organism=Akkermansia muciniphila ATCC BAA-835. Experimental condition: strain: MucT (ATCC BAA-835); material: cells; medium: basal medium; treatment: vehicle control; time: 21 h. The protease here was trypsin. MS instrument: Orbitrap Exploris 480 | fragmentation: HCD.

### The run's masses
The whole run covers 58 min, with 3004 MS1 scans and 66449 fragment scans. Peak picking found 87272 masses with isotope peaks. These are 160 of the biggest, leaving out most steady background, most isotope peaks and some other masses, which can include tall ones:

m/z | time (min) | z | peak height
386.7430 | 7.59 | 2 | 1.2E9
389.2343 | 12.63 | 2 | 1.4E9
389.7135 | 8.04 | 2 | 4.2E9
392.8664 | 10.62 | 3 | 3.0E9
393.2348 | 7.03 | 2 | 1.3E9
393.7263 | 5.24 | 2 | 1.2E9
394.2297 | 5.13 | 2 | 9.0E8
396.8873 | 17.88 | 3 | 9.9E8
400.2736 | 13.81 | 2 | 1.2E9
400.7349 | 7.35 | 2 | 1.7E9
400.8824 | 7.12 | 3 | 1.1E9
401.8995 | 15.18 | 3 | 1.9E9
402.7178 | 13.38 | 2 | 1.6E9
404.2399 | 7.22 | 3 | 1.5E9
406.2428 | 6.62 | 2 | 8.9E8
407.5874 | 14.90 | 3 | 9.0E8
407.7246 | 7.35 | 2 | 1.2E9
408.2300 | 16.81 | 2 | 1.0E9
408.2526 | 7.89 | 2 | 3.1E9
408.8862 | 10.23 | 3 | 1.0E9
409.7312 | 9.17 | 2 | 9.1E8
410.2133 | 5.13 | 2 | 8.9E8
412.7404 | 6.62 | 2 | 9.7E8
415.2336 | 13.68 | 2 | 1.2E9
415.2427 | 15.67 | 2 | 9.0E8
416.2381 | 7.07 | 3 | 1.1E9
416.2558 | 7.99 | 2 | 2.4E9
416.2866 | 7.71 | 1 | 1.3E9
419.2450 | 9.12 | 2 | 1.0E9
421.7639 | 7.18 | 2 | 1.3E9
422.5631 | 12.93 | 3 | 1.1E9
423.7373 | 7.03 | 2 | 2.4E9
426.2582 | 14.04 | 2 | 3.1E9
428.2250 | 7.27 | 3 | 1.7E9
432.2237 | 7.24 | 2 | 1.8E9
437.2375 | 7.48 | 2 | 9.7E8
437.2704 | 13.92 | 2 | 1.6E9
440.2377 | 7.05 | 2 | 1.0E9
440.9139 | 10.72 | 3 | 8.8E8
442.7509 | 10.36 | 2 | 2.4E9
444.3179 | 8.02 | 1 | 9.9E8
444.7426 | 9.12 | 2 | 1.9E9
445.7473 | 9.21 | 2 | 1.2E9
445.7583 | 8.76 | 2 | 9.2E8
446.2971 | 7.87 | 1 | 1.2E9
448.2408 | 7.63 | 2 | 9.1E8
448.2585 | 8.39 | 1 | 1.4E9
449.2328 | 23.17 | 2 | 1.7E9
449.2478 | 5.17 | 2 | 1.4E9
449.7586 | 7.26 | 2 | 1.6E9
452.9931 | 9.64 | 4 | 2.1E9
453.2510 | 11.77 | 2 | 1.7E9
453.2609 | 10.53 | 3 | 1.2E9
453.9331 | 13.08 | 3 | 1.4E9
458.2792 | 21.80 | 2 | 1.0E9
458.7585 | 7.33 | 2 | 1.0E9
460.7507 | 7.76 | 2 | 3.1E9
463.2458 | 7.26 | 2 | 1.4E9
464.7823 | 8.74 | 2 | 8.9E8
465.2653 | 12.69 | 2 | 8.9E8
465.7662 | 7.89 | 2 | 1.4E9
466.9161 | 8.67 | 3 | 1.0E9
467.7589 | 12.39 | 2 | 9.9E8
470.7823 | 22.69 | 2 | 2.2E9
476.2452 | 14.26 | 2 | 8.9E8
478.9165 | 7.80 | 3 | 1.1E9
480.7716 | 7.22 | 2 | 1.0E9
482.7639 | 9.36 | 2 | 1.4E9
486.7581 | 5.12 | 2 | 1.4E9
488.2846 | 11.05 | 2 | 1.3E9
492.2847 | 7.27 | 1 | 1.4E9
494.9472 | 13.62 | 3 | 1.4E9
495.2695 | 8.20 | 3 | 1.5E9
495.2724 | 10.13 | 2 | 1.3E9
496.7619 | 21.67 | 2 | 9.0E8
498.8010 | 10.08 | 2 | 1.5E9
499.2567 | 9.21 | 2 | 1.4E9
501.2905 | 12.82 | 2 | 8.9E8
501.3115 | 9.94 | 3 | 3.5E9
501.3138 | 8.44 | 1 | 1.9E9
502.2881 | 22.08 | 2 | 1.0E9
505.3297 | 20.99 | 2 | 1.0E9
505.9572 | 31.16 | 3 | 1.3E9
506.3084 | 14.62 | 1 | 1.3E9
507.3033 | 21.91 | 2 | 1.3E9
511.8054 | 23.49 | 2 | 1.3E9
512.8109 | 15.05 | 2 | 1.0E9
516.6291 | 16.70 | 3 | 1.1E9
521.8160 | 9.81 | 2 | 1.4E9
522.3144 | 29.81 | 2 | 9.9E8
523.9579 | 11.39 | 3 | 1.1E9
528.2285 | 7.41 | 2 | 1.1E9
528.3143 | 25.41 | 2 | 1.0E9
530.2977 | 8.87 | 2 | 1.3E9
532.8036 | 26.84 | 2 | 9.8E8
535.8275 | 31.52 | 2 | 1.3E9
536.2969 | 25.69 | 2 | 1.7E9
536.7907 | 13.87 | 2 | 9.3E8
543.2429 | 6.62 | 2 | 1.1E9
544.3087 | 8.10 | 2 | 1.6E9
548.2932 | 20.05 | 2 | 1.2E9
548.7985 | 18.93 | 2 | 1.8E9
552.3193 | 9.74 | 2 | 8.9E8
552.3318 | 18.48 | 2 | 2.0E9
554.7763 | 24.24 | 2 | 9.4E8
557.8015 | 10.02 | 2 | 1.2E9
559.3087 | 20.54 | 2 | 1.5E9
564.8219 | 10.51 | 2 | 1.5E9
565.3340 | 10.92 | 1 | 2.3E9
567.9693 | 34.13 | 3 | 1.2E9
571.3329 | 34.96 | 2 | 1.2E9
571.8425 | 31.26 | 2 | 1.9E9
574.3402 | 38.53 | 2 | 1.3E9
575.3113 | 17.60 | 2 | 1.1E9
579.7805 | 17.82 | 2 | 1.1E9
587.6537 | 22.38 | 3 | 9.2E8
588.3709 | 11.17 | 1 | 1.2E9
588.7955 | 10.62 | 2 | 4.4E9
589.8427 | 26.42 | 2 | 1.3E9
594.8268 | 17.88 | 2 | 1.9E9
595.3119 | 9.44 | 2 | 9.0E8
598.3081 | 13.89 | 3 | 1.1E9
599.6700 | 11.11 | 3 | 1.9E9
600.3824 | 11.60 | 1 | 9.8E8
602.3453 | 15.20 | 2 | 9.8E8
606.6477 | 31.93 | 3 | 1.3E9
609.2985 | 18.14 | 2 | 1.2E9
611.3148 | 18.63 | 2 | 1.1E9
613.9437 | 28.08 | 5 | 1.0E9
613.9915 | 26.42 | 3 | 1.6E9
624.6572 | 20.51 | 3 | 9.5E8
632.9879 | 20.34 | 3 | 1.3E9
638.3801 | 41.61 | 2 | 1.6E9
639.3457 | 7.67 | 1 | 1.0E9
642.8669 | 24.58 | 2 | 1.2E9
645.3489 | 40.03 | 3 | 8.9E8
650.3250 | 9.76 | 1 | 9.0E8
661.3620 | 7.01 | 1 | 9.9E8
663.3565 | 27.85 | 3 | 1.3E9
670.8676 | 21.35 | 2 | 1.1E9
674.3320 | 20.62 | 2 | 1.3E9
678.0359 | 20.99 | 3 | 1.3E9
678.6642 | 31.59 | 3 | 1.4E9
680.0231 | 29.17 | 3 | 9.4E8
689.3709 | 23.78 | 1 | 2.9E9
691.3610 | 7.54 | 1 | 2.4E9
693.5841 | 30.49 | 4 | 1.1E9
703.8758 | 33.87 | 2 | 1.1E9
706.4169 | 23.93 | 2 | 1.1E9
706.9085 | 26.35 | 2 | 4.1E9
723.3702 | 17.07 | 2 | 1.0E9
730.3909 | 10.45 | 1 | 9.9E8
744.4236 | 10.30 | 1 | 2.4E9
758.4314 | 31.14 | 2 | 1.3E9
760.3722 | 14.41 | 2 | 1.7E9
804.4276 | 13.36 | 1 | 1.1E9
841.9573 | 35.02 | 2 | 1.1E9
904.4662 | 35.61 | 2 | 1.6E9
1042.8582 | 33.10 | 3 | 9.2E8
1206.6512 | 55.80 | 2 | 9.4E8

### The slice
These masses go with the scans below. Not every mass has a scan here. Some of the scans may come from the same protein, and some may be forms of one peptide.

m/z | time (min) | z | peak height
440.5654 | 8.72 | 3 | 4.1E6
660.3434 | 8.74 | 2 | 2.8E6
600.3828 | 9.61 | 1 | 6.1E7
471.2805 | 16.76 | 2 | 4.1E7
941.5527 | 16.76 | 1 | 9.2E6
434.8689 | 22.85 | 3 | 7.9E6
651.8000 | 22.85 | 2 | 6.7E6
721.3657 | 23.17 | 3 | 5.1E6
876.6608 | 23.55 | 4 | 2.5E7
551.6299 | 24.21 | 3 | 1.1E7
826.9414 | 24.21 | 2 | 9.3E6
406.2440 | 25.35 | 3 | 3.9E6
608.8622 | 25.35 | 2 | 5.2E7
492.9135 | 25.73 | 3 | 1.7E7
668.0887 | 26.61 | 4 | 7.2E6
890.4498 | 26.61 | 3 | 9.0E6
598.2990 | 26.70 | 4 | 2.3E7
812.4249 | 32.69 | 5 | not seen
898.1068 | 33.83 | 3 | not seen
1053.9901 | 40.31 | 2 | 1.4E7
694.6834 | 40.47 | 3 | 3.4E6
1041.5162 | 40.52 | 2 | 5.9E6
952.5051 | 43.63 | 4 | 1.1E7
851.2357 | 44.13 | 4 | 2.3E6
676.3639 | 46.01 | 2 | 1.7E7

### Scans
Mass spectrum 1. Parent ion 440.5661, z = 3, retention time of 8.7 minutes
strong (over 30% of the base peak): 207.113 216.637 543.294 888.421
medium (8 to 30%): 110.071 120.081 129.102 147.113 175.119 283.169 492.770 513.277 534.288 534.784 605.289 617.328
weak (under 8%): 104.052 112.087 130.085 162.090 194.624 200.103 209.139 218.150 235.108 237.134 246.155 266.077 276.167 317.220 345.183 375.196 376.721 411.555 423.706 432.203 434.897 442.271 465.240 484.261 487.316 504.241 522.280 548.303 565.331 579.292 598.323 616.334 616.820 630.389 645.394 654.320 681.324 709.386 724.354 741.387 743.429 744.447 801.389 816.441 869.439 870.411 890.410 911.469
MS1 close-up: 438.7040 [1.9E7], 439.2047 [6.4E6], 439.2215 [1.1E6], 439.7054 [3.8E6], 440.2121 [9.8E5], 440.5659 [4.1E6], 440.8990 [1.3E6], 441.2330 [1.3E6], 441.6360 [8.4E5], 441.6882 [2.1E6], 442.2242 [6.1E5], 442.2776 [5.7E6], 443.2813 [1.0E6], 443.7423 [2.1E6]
Shortlist:
1. GVEKTTVTEEAR: 0.99
Source protein: Type-4 uracil-DNA glycosylase (Amuc_0551, B2UP19)
Ions assigned:
ion	m/z
y1	175.119
y2	246.155
y3	375.196
y4	504.241
y5	605.289
b6	616.334
b8	816.441
b6-H2O	598.323
a2	129.102
imm R-NH3	112.087

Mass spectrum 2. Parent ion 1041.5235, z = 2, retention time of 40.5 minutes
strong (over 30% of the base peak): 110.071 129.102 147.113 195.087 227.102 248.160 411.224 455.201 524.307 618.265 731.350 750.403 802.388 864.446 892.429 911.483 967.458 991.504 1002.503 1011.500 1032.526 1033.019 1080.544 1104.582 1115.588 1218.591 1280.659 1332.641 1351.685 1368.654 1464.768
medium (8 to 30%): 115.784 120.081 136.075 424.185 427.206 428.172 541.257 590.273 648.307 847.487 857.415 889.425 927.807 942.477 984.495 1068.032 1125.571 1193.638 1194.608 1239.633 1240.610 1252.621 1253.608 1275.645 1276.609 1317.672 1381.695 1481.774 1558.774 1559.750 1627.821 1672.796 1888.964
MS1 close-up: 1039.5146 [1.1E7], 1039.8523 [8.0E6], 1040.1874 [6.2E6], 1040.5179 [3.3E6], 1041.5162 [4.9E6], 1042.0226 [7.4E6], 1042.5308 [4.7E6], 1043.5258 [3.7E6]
Shortlist:
1. HGPYYIASLICGGPELYTK: 0.99
Source protein: PDZ domain-containing protein (Amuc_2107, B2UPN8)
Ions assigned:
ion	m/z
y1	147.113
y2	248.160
y3	411.224
y4	524.307
y6	750.403
y8	864.446
y9	967.458
y10	1080.544
y11	1193.638
y12	1280.659
y13	1351.685
y14	1464.768
y15	1627.821
b2	195.087
b4	455.201
b5	618.265
b6	731.350
b7	802.388
b8	889.425
b9	1002.503
b10	1115.588
b11	1218.591
b13	1332.641
y1-H2O	129.102
b9-H2O	984.495
a4	427.206
a5	590.273
p-H2O^2	1032.526
p-NH3^2	1033.019
PE internal	227.102
PYY internal	424.185
imm H	110.071
imm Y	136.075

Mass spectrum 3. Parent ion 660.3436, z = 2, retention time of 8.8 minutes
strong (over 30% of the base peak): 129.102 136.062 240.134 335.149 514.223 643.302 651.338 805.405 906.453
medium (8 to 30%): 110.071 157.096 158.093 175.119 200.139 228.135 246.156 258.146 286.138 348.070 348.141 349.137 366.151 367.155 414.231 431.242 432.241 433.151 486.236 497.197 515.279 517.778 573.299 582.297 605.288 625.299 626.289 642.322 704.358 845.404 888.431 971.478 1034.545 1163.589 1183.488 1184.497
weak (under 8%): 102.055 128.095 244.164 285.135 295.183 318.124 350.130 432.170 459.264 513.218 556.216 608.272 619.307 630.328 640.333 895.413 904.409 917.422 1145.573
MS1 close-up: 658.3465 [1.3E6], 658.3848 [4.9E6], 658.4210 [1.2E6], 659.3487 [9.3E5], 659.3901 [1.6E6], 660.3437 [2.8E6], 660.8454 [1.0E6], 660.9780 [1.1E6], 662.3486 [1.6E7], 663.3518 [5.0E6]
The same neutral mass as scan 1, in a different charge state and at about the same time. Shared peaks include that scan's y1, y2 and y5.
Shortlist:
1. GVEKTTVTEEAR: 0.99
Source protein: Type-4 uracil-DNA glycosylase (Amuc_0551, B2UP19)
Ions assigned:
ion	m/z
y1	175.119
y2	246.156
y5	605.288
y6	704.358
y7	805.405
y8	906.453
y9	1034.545
y9^2	517.778
y10	1163.589
y10^2	582.297
b2	157.096
b3	286.138
b4	414.231
b5	515.279
b11	1145.573
y1-NH3	158.093
y4-H2O	486.236
y8-H2O	888.431
a2	129.102
a3	258.146
p-H2O^2	651.338
imm E	102.055

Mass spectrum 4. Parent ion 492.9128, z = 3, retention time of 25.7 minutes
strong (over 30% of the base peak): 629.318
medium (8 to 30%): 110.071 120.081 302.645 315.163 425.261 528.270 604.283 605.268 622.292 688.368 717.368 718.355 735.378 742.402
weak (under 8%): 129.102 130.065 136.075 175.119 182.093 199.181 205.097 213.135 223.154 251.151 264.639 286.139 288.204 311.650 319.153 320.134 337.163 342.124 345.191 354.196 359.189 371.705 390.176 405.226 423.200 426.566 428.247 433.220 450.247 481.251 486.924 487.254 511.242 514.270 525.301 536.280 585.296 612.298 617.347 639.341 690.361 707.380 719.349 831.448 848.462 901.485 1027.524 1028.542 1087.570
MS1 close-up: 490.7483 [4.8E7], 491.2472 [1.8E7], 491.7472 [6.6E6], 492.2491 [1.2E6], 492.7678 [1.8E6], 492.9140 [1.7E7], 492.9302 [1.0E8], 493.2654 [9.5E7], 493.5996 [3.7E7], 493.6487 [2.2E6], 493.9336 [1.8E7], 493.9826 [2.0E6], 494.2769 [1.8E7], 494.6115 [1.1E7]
Shortlist:
1. FGGQWNVYSYKK: 0.90
Source protein: PDZ domain-containing protein (Amuc_2107, B2UPN8)
Ions assigned:
ion	m/z
y4	525.301
y5	688.368
y7	901.485
y8	1087.570
b2	205.097
b4	390.176
y1-H2O	129.102
imm F	120.081
imm Y	136.075
Likely also present: QAHIGDIITCHIR [z=3] - y1 175.119, y2 288.204, b3 337.163, y3 425.261, b4 450.247, y4 528.270, b6 622.292, y5 629.318, b7 735.378, y6 742.402, b8 848.462

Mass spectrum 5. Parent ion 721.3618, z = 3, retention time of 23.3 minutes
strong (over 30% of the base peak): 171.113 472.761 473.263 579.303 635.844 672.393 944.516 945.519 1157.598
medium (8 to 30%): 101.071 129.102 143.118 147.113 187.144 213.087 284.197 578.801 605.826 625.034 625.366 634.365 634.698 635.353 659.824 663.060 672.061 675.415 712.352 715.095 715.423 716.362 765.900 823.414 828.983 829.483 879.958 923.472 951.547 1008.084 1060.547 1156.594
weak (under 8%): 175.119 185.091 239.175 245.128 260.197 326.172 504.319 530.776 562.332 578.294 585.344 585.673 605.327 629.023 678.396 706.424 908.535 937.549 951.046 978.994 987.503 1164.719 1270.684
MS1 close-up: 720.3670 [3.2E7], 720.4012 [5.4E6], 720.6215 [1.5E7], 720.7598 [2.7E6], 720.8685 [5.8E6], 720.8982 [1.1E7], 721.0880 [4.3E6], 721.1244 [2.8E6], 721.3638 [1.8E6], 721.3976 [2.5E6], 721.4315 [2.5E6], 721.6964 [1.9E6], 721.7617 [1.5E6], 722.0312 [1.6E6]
Shortlist:
1. TSQSLDVLYGPYQHQNRR: 0.90
Source protein: PDZ domain-containing protein (Amuc_2107, B2UPN8)
Ions assigned:
ion	m/z
y1	175.119
y9^2	578.294
y10^2	659.824
y11^2	716.362
y12^2	765.900
y13^2	823.414
y14^2	879.958
y15^2	923.472
y16^2	987.503
y16-NH3^2	978.994
imm Q	101.071
Likely also present: AVLPDPGDLGKTTR [z=2] - b2 171.113, b3 284.197, y5 562.332, y6 675.415, y9 944.516, y11 1156.594

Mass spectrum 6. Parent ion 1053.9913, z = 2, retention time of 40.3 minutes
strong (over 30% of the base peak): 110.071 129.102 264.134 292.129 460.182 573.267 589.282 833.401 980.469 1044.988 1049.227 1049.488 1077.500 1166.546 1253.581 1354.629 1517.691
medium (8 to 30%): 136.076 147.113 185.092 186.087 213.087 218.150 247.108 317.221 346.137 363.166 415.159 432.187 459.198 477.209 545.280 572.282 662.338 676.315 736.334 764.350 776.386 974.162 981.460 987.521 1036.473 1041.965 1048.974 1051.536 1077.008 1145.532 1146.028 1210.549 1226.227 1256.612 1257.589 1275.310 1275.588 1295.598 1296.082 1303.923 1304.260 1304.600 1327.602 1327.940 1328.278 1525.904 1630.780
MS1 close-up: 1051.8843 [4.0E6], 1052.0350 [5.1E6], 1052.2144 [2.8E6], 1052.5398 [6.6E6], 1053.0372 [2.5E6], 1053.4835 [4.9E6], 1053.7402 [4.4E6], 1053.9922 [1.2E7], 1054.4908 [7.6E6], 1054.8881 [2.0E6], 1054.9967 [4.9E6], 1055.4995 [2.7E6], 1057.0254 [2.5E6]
Shortlist:
1. QYANLYTSWFGNSEEVAK: 0.99
Source protein: PDZ domain-containing protein (Amuc_2107, B2UPN8)
Ions assigned:
ion	m/z
y1	147.113
y2	218.150
y3	317.221
y6	662.338
y7	776.386
y8	833.401
y9	980.469
y10	1166.546
y11	1253.581
y12	1354.629
y13	1517.691
y14	1630.780
b2	292.129
b3	363.166
b4	477.209
y1-H2O	129.102
y17-NH3^2	981.460
b3-NH3	346.137
b4-H2O	459.198
b4-NH3	460.182
b5-H2O	572.282
b5-NH3	573.267
b6-NH3	736.334
a2	264.134
p-H2O^2	1044.988
AN internal	186.087
imm Y	136.076

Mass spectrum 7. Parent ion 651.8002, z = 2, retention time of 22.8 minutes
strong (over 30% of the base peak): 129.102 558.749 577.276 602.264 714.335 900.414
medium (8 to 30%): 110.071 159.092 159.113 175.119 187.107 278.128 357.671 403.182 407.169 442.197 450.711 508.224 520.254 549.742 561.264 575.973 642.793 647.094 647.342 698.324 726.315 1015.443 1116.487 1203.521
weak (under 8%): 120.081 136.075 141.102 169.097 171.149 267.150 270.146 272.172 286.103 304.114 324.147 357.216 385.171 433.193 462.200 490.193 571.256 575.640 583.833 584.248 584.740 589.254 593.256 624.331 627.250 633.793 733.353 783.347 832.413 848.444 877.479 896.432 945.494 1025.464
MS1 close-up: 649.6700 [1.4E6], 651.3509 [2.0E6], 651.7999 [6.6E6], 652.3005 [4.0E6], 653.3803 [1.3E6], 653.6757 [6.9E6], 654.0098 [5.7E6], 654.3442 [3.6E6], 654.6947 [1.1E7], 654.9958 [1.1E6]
Shortlist:
1. VSTDWHGLECR: 0.99
Source protein: PDZ domain-containing protein (Amuc_2107, B2UPN8)
Ions assigned:
ion	m/z
y1	175.119
y2	278.128
y3	407.169
y4	520.254
y5	577.276
y6	714.335
y6^2	357.671
y7	900.414
y7^2	450.711
y8	1015.443
y8^2	508.224
y9	1116.487
y9^2	558.749
y10	1203.521
y10^2	602.264
b2	187.107
b4	403.182
b6	726.315
b7	783.347
b8	896.432
b9	1025.464
y7-NH3^2	442.197
y9-H2O^2	549.742
y10-H2O^2	593.256
b2-H2O	169.097
b3-H2O	270.146
b4-H2O	385.171
b5-H2O	571.256
a2	159.113
a6	698.324
p-H2O^2	642.793
STD-H2O internal	286.103
STD internal	304.114
WH internal	324.147
STDW internal	490.193
imm H	110.071
imm W	159.092

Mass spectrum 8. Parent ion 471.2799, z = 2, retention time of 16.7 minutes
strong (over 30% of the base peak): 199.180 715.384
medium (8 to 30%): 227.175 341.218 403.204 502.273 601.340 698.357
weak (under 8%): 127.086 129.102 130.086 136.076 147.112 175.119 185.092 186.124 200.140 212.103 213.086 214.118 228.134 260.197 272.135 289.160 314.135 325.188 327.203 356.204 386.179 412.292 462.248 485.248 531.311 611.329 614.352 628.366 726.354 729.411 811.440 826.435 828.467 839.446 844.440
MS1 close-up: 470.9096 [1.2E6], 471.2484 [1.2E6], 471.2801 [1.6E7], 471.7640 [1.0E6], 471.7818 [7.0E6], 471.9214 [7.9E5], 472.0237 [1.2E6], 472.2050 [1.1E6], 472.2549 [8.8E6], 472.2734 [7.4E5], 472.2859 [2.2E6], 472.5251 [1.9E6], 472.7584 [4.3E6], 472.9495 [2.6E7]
Shortlist:
1. LINVVNNR: 0.99
Source protein: PDZ domain-containing protein (Amuc_2107, B2UPN8)
Ions assigned:
ion	m/z
y1	175.119
y2	289.160
y3	403.204
y4	502.273
y5	601.340
y6	715.384
y7	828.467
b2	227.175
b3	341.218
y2-NH3	272.135
y3-NH3	386.179
y4-NH3	485.248
y6-NH3	698.357
y7-NH3	811.440
a2	199.180
NV-CO internal	186.124
IN-CO internal	200.140
NV internal	214.118
IN internal	228.134
INV internal	327.203

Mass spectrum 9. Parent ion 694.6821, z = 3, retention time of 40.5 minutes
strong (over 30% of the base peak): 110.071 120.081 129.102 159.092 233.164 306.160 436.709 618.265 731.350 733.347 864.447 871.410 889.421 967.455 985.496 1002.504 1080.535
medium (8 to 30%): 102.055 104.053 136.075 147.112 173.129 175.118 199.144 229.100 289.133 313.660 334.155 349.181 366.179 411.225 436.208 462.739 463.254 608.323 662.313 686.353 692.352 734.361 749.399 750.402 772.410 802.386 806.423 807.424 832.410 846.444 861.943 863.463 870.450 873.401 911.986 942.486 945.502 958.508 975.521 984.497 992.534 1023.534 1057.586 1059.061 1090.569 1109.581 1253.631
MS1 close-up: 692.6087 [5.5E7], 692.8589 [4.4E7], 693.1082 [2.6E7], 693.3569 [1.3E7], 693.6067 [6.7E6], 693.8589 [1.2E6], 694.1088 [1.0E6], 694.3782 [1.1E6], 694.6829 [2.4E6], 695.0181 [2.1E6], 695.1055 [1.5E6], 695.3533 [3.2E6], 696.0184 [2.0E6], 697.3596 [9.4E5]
Same neutral mass as scan 2, in a different charge state and at about the same time. Shared peaks include that scan's b8, b9, y1, y3, y6, y8, y9 and y10.
Shortlist:
1. HGPYYIASLICGGPELYTK: 0.99
Source protein: PDZ domain-containing protein (Amuc_2107, B2UPN8)
Ions assigned:
ion	m/z
y1	147.112
y3	411.225
y6	750.402
y7	807.424
y8	864.447
y9	967.455
y10	1080.535
b5	618.265
b6	731.350
b6^2	366.179
b7	802.386
b8	889.421
b9	1002.504
y1-H2O	129.102
y8-H2O	846.444
b8-H2O	871.410
b8-H2O^2	436.208
b9-H2O	984.497
imm E	102.055
imm H	110.071
imm Y	136.075
b8-H2O^2 iso1	436.709
b9-H2O iso1	985.496

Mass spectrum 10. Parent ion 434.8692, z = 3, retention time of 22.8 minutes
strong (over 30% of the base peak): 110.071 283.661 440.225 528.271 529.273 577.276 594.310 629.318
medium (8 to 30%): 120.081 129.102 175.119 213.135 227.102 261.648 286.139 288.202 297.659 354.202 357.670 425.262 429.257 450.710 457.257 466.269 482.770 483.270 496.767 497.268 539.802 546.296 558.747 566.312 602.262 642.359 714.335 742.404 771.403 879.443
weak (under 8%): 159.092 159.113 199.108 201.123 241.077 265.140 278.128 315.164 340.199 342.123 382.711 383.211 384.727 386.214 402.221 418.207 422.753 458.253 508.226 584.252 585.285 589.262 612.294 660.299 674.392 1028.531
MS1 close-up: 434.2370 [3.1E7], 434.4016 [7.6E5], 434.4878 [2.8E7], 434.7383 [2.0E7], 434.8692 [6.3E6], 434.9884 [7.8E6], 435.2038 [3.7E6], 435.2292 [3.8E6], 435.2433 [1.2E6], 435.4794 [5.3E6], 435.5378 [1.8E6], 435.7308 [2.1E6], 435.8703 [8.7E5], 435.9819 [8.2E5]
The same neutral mass as scan 7, at another charge and at about the same time. Shared peaks include scan 7's y2, y5, y6, y6^2, y7^2, y8^2, y9^2 and y10^2.
Shortlist:
1. VSTDWHGLECR: 0.99
Source protein: PDZ domain-containing protein (Amuc_2107, B2UPN8)
Ions assigned:
ion	m/z
y1	175.119
y2	278.128
y5	577.276
y6	714.335
y6^2	357.670
y7^2	450.710
y8^2	508.226
y9^2	558.747
y10^2	602.262
b5	589.262
a2	159.113
imm H	110.071
imm W	159.092
Likely also present: TRQAHIGDIITCHIR [z=4] - y2 288.202, b3 386.214, y3 425.262, y4 528.271, b5 594.310, y5 629.318, y6 742.404, b8 879.443

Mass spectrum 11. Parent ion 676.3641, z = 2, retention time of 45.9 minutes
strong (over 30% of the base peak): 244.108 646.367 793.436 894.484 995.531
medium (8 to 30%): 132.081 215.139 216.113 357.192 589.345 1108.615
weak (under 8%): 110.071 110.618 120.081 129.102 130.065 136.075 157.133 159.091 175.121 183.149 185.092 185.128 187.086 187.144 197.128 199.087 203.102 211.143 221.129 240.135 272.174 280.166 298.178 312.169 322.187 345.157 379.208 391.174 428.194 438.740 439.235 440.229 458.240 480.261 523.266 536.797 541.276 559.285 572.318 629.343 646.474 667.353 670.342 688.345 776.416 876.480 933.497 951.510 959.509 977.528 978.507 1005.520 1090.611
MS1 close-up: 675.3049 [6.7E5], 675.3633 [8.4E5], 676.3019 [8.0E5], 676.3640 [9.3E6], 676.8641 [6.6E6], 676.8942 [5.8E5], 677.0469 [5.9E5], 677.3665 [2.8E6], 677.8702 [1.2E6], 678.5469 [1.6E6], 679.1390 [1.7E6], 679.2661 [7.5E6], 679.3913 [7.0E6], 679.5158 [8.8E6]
Shortlist:
1. GWITTFGPLGFR: 0.99
Source protein: PDZ domain-containing protein (Amuc_2107, B2UPN8)
Ions assigned:
ion	m/z
y1	175.121
y2	322.187
y3	379.208
y5	589.345
y6	646.367
y7	793.436
y8	894.484
y9	995.531
y10	1108.615
b2	244.108
b3	357.192
b4	458.240
b5	559.285
y5-NH3	572.318
y6-NH3	629.343
y7-NH3	776.416
y8-H2O	876.480
y8-H2O^2	438.740
y8-NH3^2	439.235
y9-H2O	977.528
y9-NH3	978.507
y10-H2O	1090.611
b4-H2O	440.229
b5-H2O	541.276
b6-H2O	688.345
a2	216.113
p-H2O^2	667.353
PL-CO internal	183.149
TT-H2O internal	185.092
IT-CO internal	187.144
IT-H2O internal	197.128
TT internal	203.102
PL internal	211.143
IT internal	215.139
imm F	120.081
imm W	159.091

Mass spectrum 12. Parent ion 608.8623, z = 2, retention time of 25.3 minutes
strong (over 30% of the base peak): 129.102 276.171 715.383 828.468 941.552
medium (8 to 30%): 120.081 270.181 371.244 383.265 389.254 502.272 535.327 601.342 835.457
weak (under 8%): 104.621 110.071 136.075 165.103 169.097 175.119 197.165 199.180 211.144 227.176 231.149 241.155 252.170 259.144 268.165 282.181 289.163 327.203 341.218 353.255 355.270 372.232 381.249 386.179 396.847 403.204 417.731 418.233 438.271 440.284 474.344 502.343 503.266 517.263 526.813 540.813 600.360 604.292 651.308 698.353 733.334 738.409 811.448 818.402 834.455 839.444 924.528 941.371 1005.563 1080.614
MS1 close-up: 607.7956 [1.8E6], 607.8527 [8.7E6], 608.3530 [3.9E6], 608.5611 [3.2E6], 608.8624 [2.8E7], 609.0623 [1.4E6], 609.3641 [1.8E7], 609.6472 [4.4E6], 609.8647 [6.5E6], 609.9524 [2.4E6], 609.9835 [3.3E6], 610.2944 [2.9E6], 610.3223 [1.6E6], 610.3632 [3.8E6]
Compared with scan 8, the neutral mass is about 275.16 Da heavier. The peaks in common include scan 8's y1, y2, y3, y4, y5, y6 and y7. Moved by the same mass: that scan's b2 to 502.343 (b4 here).
Shortlist:
1. FKLINVVNNR: 0.99
Source protein: PDZ domain-containing protein (Amuc_2107, B2UPN8)
Ions assigned:
ion	m/z
y1	175.119
y2	289.163
y3	403.204
y4	502.272
y5	601.342
y6	715.383
y7	828.468
y8	941.552
y9^2	535.327
b2	276.171
b3	389.254
b4	502.343
y3-NH3	386.179
y6-NH3	698.353
y7-NH3	811.448
y8-NH3	924.528
y9-NH3^2	526.813
b2-NH3	259.144
b3-H2O	371.244
b3-NH3	372.232
a4	474.344
LI-CO internal	199.180
LI internal	227.176
INV internal	327.203
KLI internal	355.270
LINV internal	440.284
imm F	120.081
Likely also present: IPAVPPVCPPPK [z=2] - b2 211.144, b3 282.181, y3 341.218, b4 381.249, y4 438.271, y8 834.455

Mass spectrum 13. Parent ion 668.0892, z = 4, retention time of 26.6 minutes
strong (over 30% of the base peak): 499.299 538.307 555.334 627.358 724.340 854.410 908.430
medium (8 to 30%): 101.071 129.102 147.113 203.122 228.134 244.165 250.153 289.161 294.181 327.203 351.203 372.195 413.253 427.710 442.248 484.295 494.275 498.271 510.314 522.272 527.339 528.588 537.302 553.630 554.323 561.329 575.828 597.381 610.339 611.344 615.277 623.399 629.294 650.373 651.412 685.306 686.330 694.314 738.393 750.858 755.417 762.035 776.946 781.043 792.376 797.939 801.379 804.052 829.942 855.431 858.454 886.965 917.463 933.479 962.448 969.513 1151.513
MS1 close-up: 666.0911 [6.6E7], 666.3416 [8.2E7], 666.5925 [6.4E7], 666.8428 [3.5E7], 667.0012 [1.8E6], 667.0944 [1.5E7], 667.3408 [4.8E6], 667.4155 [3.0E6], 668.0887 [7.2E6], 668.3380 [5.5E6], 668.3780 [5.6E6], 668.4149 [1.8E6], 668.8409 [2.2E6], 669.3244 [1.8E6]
Shortlist:
1. RKDDNPQPGEYSLTVDVQQPLGGR: 0.90
Source protein: PDZ domain-containing protein (Amuc_2107, B2UPN8)
Ions assigned:
ion	m/z
y3	289.161
y5	499.299
y5^2	250.153
y6	627.358
y7	755.417
y9	969.513
b5	629.294
b7	854.410
b7^2	427.710
b12^2	694.314
b13^2	750.858
b14^2	801.379
b16^2	908.430
y7-NH3	738.393
b12-H2O^2	685.306
b14-H2O^2	792.376
LGG internal	228.134
imm Q	101.071

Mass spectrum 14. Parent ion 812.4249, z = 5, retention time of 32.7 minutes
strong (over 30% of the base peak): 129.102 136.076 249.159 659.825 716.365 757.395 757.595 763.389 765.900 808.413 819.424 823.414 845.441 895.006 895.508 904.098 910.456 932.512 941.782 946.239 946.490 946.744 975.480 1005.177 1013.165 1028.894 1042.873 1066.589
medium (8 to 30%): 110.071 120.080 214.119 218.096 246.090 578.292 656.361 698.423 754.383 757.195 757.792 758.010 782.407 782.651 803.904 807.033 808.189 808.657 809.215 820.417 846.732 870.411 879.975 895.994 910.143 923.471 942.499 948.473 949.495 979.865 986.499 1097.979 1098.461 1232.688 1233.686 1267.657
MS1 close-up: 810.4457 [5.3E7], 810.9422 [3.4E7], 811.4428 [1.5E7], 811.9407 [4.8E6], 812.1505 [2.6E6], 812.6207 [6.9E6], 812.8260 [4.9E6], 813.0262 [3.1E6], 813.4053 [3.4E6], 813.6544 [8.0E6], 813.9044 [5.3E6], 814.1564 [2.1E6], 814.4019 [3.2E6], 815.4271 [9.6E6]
Relative to scan 5, the neutral mass is about 1896.02 Da heavier. Shared peaks include that scan's y9^2, y10^2, y11^2, y12^2, y13^2 and y15^2.
Shortlist:
1. YIKEGDLILGIDGHPFKTSQSLDVLYGPYQHQNRR: 0.90
Source protein: PDZ domain-containing protein (Amuc_2107, B2UPN8)
Ions assigned:
ion	m/z
y9^2	578.292
y10^2	659.825
y11^2	716.365
y12^2	765.900
y13^2	823.414
y15^2	923.471
y21^2	1267.657
y21^3	845.441
y23^3	910.143
y24^3	948.473
y26^3	1005.177
y27^3	1042.873
y33^5	757.195
b7	819.424
b8	932.512
y12-NH3^2	757.395
a2	249.159
imm H	110.071
imm F	120.080
imm Y	136.076

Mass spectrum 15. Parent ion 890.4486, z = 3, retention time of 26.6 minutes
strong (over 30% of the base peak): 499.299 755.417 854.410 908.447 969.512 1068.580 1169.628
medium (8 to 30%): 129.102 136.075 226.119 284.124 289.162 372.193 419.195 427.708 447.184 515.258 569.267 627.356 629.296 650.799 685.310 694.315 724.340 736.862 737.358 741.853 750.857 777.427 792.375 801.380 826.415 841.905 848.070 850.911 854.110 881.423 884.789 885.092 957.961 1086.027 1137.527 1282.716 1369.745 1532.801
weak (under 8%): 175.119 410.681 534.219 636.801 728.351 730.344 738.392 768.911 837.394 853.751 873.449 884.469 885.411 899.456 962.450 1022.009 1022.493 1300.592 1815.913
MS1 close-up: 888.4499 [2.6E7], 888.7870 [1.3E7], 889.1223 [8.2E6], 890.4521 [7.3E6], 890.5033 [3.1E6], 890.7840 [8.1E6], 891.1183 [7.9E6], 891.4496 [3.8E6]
The same neutral mass as scan 13, in a different charge state and at about the same time. Recurring here: that scan's b12^2, b13^2, b14^2, y3, y5, y6, y7 and y9.
Shortlist:
1. RKDDNPQPGEYSLTVDVQQPLGGR: 0.99
Source protein: PDZ domain-containing protein (Amuc_2107, B2UPN8)
Ions assigned:
ion	m/z
y1	175.119
y3	289.162
y5	499.299
y6	627.356
y7	755.417
y9	969.512
y10	1068.580
y11	1169.628
y12	1282.716
y13	1369.745
y14	1532.801
y17	1815.913
b4	515.258
b5	629.296
b7	854.410
b7^2	427.708
b10	1137.527
b10^2	569.267
b11	1300.592
b11^2	650.799
b12^2	694.315
b13^2	750.857
b14^2	801.380
b15^2	850.911
b17^2	957.961
b19^2	1086.027
y7-NH3	738.392
y17-H2O^2	899.456
b7-NH3^2	419.195
b12-H2O^2	685.310
b13-H2O^2	741.853
b14-H2O^2	792.375
b15-H2O^2	841.905
a7	826.415
PQ internal	226.119
PGE internal	284.124
PGEY internal	447.184
PGEYS internal	534.219
imm Y	136.075

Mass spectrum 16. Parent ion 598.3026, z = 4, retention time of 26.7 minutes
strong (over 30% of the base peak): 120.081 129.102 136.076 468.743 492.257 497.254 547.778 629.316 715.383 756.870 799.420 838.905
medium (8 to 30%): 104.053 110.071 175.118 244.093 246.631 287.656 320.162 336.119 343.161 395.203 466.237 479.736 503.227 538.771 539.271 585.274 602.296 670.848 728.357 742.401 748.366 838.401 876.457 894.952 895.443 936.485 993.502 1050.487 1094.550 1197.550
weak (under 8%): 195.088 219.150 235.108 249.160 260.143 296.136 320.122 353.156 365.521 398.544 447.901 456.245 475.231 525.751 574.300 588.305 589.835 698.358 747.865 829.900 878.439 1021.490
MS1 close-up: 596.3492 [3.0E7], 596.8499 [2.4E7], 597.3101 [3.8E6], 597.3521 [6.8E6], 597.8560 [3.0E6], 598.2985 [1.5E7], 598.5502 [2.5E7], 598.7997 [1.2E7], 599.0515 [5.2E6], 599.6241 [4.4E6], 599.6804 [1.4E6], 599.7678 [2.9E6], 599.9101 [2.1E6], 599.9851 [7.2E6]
Shortlist:
1. MKNEVLYGDFVTGHGIHPGYR: 0.90
Source protein: PDZ domain-containing protein (Amuc_2107, B2UPN8)
Ions assigned:
ion	m/z
y1	175.118
y3	395.203
y4	492.257
y4^2	246.631
y5	629.316
y6	742.401
y7	799.420
y8	936.485
y8^2	468.743
y9	993.502
y9^2	497.254
y10	1094.550
y10^2	547.778
y10^3	365.521
y11^3	398.544
y12^2	670.848
y13^2	728.357
y14^2	756.870
y15^2	838.401
y16^2	894.952
b2	260.143
b4	503.227
b5	602.296
b6	715.383
b7	878.439
b9	1050.487
b9^2	525.751
b10	1197.550
y4-NH3	475.231
y10-H2O^2	538.771
y10-NH3^2	539.271
y11-H2O^2	588.305
y14-H2O^2	747.865
y14-NH3^2	748.366
b5-NH3	585.274
b6-NH3	698.358
a5	574.300
GH internal	195.088
NE internal	244.093
TGH internal	296.136
GDF internal	320.122
YGD internal	336.119
NEV internal	343.161
TGHG internal	353.156
NEVL internal	456.245
imm M	104.053
imm H	110.071
imm F	120.081
imm Y	136.076
y15^2 iso1	838.905

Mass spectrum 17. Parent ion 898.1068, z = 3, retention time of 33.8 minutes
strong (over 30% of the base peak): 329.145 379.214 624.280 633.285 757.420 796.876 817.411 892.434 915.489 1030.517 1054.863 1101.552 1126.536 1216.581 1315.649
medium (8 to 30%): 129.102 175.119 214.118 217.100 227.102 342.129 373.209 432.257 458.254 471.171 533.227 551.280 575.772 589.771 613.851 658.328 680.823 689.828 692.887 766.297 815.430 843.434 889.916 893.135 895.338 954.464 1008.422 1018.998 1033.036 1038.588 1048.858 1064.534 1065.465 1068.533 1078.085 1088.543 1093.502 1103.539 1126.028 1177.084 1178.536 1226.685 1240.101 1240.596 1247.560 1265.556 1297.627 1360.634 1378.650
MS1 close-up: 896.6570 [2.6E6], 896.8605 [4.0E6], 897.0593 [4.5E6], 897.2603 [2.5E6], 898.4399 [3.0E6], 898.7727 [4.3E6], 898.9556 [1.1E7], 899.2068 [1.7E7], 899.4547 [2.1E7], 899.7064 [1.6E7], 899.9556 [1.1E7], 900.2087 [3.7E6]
Shortlist:
1. VNDLDVEYDRPIAVGGFEVGC[+71.0371]PEK: 0.35
Source protein: PDZ domain-containing protein (Amuc_2107, B2UPN8), if the peptide is right
Ions assigned:
ion	m/z
y3	373.209
y10	1093.502
y15^2	815.430
y17^2	954.464
y18^2	1018.998
y19^2	1068.533
y20^2	1126.028
y22^2	1240.101
b2	214.118
b3	329.145
y1-H2O	129.102
b20-H2O^2	1064.534
p-NH3^3	892.434
y20^2 iso1	1126.536
y22^2 iso1	1240.596

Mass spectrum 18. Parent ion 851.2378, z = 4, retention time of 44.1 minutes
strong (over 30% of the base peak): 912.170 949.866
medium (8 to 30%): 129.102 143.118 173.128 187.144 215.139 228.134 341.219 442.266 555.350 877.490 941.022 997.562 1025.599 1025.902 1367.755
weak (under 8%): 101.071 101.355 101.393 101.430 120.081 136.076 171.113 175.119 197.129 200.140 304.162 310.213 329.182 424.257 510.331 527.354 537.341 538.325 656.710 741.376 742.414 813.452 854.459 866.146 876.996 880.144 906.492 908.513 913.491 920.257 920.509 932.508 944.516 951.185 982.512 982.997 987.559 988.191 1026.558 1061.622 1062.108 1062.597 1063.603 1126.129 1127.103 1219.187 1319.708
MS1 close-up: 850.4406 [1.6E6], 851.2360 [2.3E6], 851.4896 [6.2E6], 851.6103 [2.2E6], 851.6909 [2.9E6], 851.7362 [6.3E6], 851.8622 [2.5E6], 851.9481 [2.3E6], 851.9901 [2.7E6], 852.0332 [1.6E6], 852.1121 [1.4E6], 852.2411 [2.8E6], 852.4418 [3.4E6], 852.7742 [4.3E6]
Shortlist:
1. ITLNIIPAESVEKIQGIQPLWKEVLREER: 0.90
Source protein: PDZ domain-containing protein (Amuc_2107, B2UPN8)
Ions assigned:
ion	m/z
y1	175.119
y2	304.162
y14^2	876.996
y15^2	941.022
y16^2	997.562
y17^2	1061.622
y18^2	1126.129
y20^2	1219.187
y23^2	1367.755
y23^3	912.170
y24^3	949.866
y25^3	987.559
b2	215.139
b4	442.266
b5	555.350
y15-NH3^2	932.508
b2-H2O	197.129
b3-H2O	310.213
b4-H2O	424.257
b5-H2O	537.341
b5-NH3	538.325
a2	187.144
a5	527.354
GI-CO internal	143.118
GI internal	171.113
LN-CO internal	200.140
LN internal	228.134
TLN internal	329.182
LNI internal	341.219
imm Q	101.071
y14^2 iso1	877.490

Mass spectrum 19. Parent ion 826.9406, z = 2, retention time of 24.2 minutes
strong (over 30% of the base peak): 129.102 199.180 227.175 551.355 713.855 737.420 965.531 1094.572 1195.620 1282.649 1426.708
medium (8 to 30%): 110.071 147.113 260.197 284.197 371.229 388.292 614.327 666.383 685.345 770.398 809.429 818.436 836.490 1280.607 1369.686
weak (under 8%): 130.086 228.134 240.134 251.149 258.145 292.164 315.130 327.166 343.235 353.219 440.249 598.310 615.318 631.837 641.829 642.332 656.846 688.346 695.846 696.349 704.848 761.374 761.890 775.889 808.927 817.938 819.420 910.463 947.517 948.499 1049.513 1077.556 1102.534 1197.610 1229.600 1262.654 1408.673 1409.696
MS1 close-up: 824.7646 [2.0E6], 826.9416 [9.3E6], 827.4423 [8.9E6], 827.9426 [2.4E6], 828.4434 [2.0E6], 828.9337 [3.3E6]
Shortlist:
1. LLGSSTEEVADYKLK: 0.99
Source protein: PDZ domain-containing protein (Amuc_2107, B2UPN8)
Ions assigned:
ion	m/z
y1	147.113
y2	260.197
y3	388.292
y4	551.355
y5	666.383
y6	737.420
y7	836.490
y8	965.531
y9	1094.572
y10	1195.620
y10^2	598.310
y11	1282.649
y11^2	641.829
y12	1369.686
y12^2	685.345
y13	1426.708
y13^2	713.855
y14^2	770.398
b2	227.175
b3	284.197
b4	371.229
b7	688.346
b11	1102.534
y1-H2O	129.102
y1-NH3	130.086
y8-H2O	947.517
y8-NH3	948.499
y9-NH3	1077.556
y13-H2O^2	704.848
y14-NH3^2	761.890
b4-H2O	353.219
b5-H2O	440.249
a2	199.180
a4	343.235
p-H2O^2	817.938
LGS-H2O internal	240.134
LGS internal	258.145
YK internal	292.164
y11^2 iso1	642.332
p-H2O^2 iso1	818.436

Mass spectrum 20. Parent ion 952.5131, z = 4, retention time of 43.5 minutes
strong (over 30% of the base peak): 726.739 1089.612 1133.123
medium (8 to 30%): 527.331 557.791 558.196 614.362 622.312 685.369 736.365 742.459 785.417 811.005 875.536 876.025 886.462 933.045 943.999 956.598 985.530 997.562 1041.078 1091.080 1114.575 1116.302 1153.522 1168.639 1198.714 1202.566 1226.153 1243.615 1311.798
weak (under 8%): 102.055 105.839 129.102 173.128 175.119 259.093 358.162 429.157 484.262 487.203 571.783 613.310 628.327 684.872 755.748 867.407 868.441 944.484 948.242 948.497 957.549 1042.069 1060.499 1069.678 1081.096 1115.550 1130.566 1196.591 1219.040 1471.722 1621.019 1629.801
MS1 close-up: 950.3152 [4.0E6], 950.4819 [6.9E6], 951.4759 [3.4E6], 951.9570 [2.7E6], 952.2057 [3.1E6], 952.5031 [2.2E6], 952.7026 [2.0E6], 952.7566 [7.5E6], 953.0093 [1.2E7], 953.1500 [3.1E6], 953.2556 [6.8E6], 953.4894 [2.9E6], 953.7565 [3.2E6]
Shortlist:
1. LLDRDATTVEELDASPSEDEPLVLELTLKSPAALR: 0.90
Source protein: PDZ domain-containing protein (Amuc_2107, B2UPN8)
Ions assigned:
ion	m/z
y1	175.119
y5	527.331
y6	614.362
y7	742.459
y9	956.598
y10	1069.678
y11	1198.714
y12	1311.798
y15	1621.019
y15^2	811.005
y16^2	875.536
y17^2	933.045
y18^2	997.562
y19^2	1041.078
y20^2	1089.612
y20^3	726.739
y21^2	1133.123
y21^3	755.748
y22^2	1168.639
y23^2	1226.153
b7	785.417
b8	886.462
b9	985.530
b10	1114.575
b10^2	557.791
b11	1243.615
b11^2	622.312
b13	1471.722
b13^2	736.365
b15	1629.801
y20-NH3^2	1081.096
b9-H2O^2	484.262
b11-H2O^2	613.310
p-NH3^4	948.242
EE internal	259.093
VEE internal	358.162
EELD internal	487.203
imm E	102.055
p-NH3^4 iso1	948.497

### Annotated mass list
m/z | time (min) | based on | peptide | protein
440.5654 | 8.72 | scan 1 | GVEKTTVTEEAR | Type-4 uracil-DNA glycosylase (B2UP19)
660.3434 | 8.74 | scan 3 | GVEKTTVTEEAR | Type-4 uracil-DNA glycosylase (B2UP19)
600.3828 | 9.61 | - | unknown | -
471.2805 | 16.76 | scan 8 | LINVVNNR | PDZ domain-containing protein (B2UPN8)
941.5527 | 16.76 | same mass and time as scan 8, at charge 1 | LINVVNNR | PDZ domain-containing protein (B2UPN8)
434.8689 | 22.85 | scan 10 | VSTDWHGLECR | PDZ domain-containing protein (B2UPN8)
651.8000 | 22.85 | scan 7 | VSTDWHGLECR | PDZ domain-containing protein (B2UPN8)
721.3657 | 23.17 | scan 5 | TSQSLDVLYGPYQHQNRR | PDZ domain-containing protein (B2UPN8)
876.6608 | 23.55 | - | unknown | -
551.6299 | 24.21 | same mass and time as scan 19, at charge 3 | LLGSSTEEVADYKLK | PDZ domain-containing protein (B2UPN8)
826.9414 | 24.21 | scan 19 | LLGSSTEEVADYKLK | PDZ domain-containing protein (B2UPN8)
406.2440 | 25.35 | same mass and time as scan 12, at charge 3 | FKLINVVNNR | PDZ domain-containing protein (B2UPN8)
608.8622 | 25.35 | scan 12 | FKLINVVNNR | PDZ domain-containing protein (B2UPN8)
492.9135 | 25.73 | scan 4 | FGGQWNVYSYKK | PDZ domain-containing protein (B2UPN8)
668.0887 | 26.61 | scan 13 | RKDDNPQPGEYSLTVDVQQPLGGR | PDZ domain-containing protein (B2UPN8)
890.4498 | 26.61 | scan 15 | RKDDNPQPGEYSLTVDVQQPLGGR | PDZ domain-containing protein (B2UPN8)
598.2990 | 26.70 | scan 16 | MKNEVLYGDFVTGHGIHPGYR | PDZ domain-containing protein (B2UPN8)
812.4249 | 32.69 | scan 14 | YIKEGDLILGIDGHPFKTSQSLDVLYGPYQHQNRR | PDZ domain-containing protein (B2UPN8)
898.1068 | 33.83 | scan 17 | VNDLDVEYDRPIAVGGFEVGC[+71.0371]PEK (only a guess) | PDZ domain-containing protein (B2UPN8), if the peptide is right
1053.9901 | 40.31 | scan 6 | QYANLYTSWFGNSEEVAK | PDZ domain-containing protein (B2UPN8)
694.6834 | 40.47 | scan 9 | HGPYYIASLICGGPELYTK | PDZ domain-containing protein (B2UPN8)
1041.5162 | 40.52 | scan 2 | HGPYYIASLICGGPELYTK | PDZ domain-containing protein (B2UPN8)
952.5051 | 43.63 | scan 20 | LLDRDATTVEELDASPSEDEPLVLELTLKSPAALR | PDZ domain-containing protein (B2UPN8)
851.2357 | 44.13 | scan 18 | ITLNIIPAESVEKIQGIQPLWKEVLREER | PDZ domain-containing protein (B2UPN8)
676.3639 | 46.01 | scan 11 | GWITTFGPLGFR | PDZ domain-containing protein (B2UPN8)

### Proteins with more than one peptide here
- Scans 2, 4, 5, 6, 7, 8, 9, 10, 11, 12, 13, 14, 15, 16, 18, 19 and 20: 14 peptides of PDZ domain-containing protein (Amuc_2107, B2UPN8). These scans cover residues 344-373, 420-454, 473-501, 750-770, 841-859, 1023-1032, 1071-1094, 1142-1153, 1273-1283, 1289-1303 and 1315-1349 of its 1458 residues. Scan 17 may belong here too.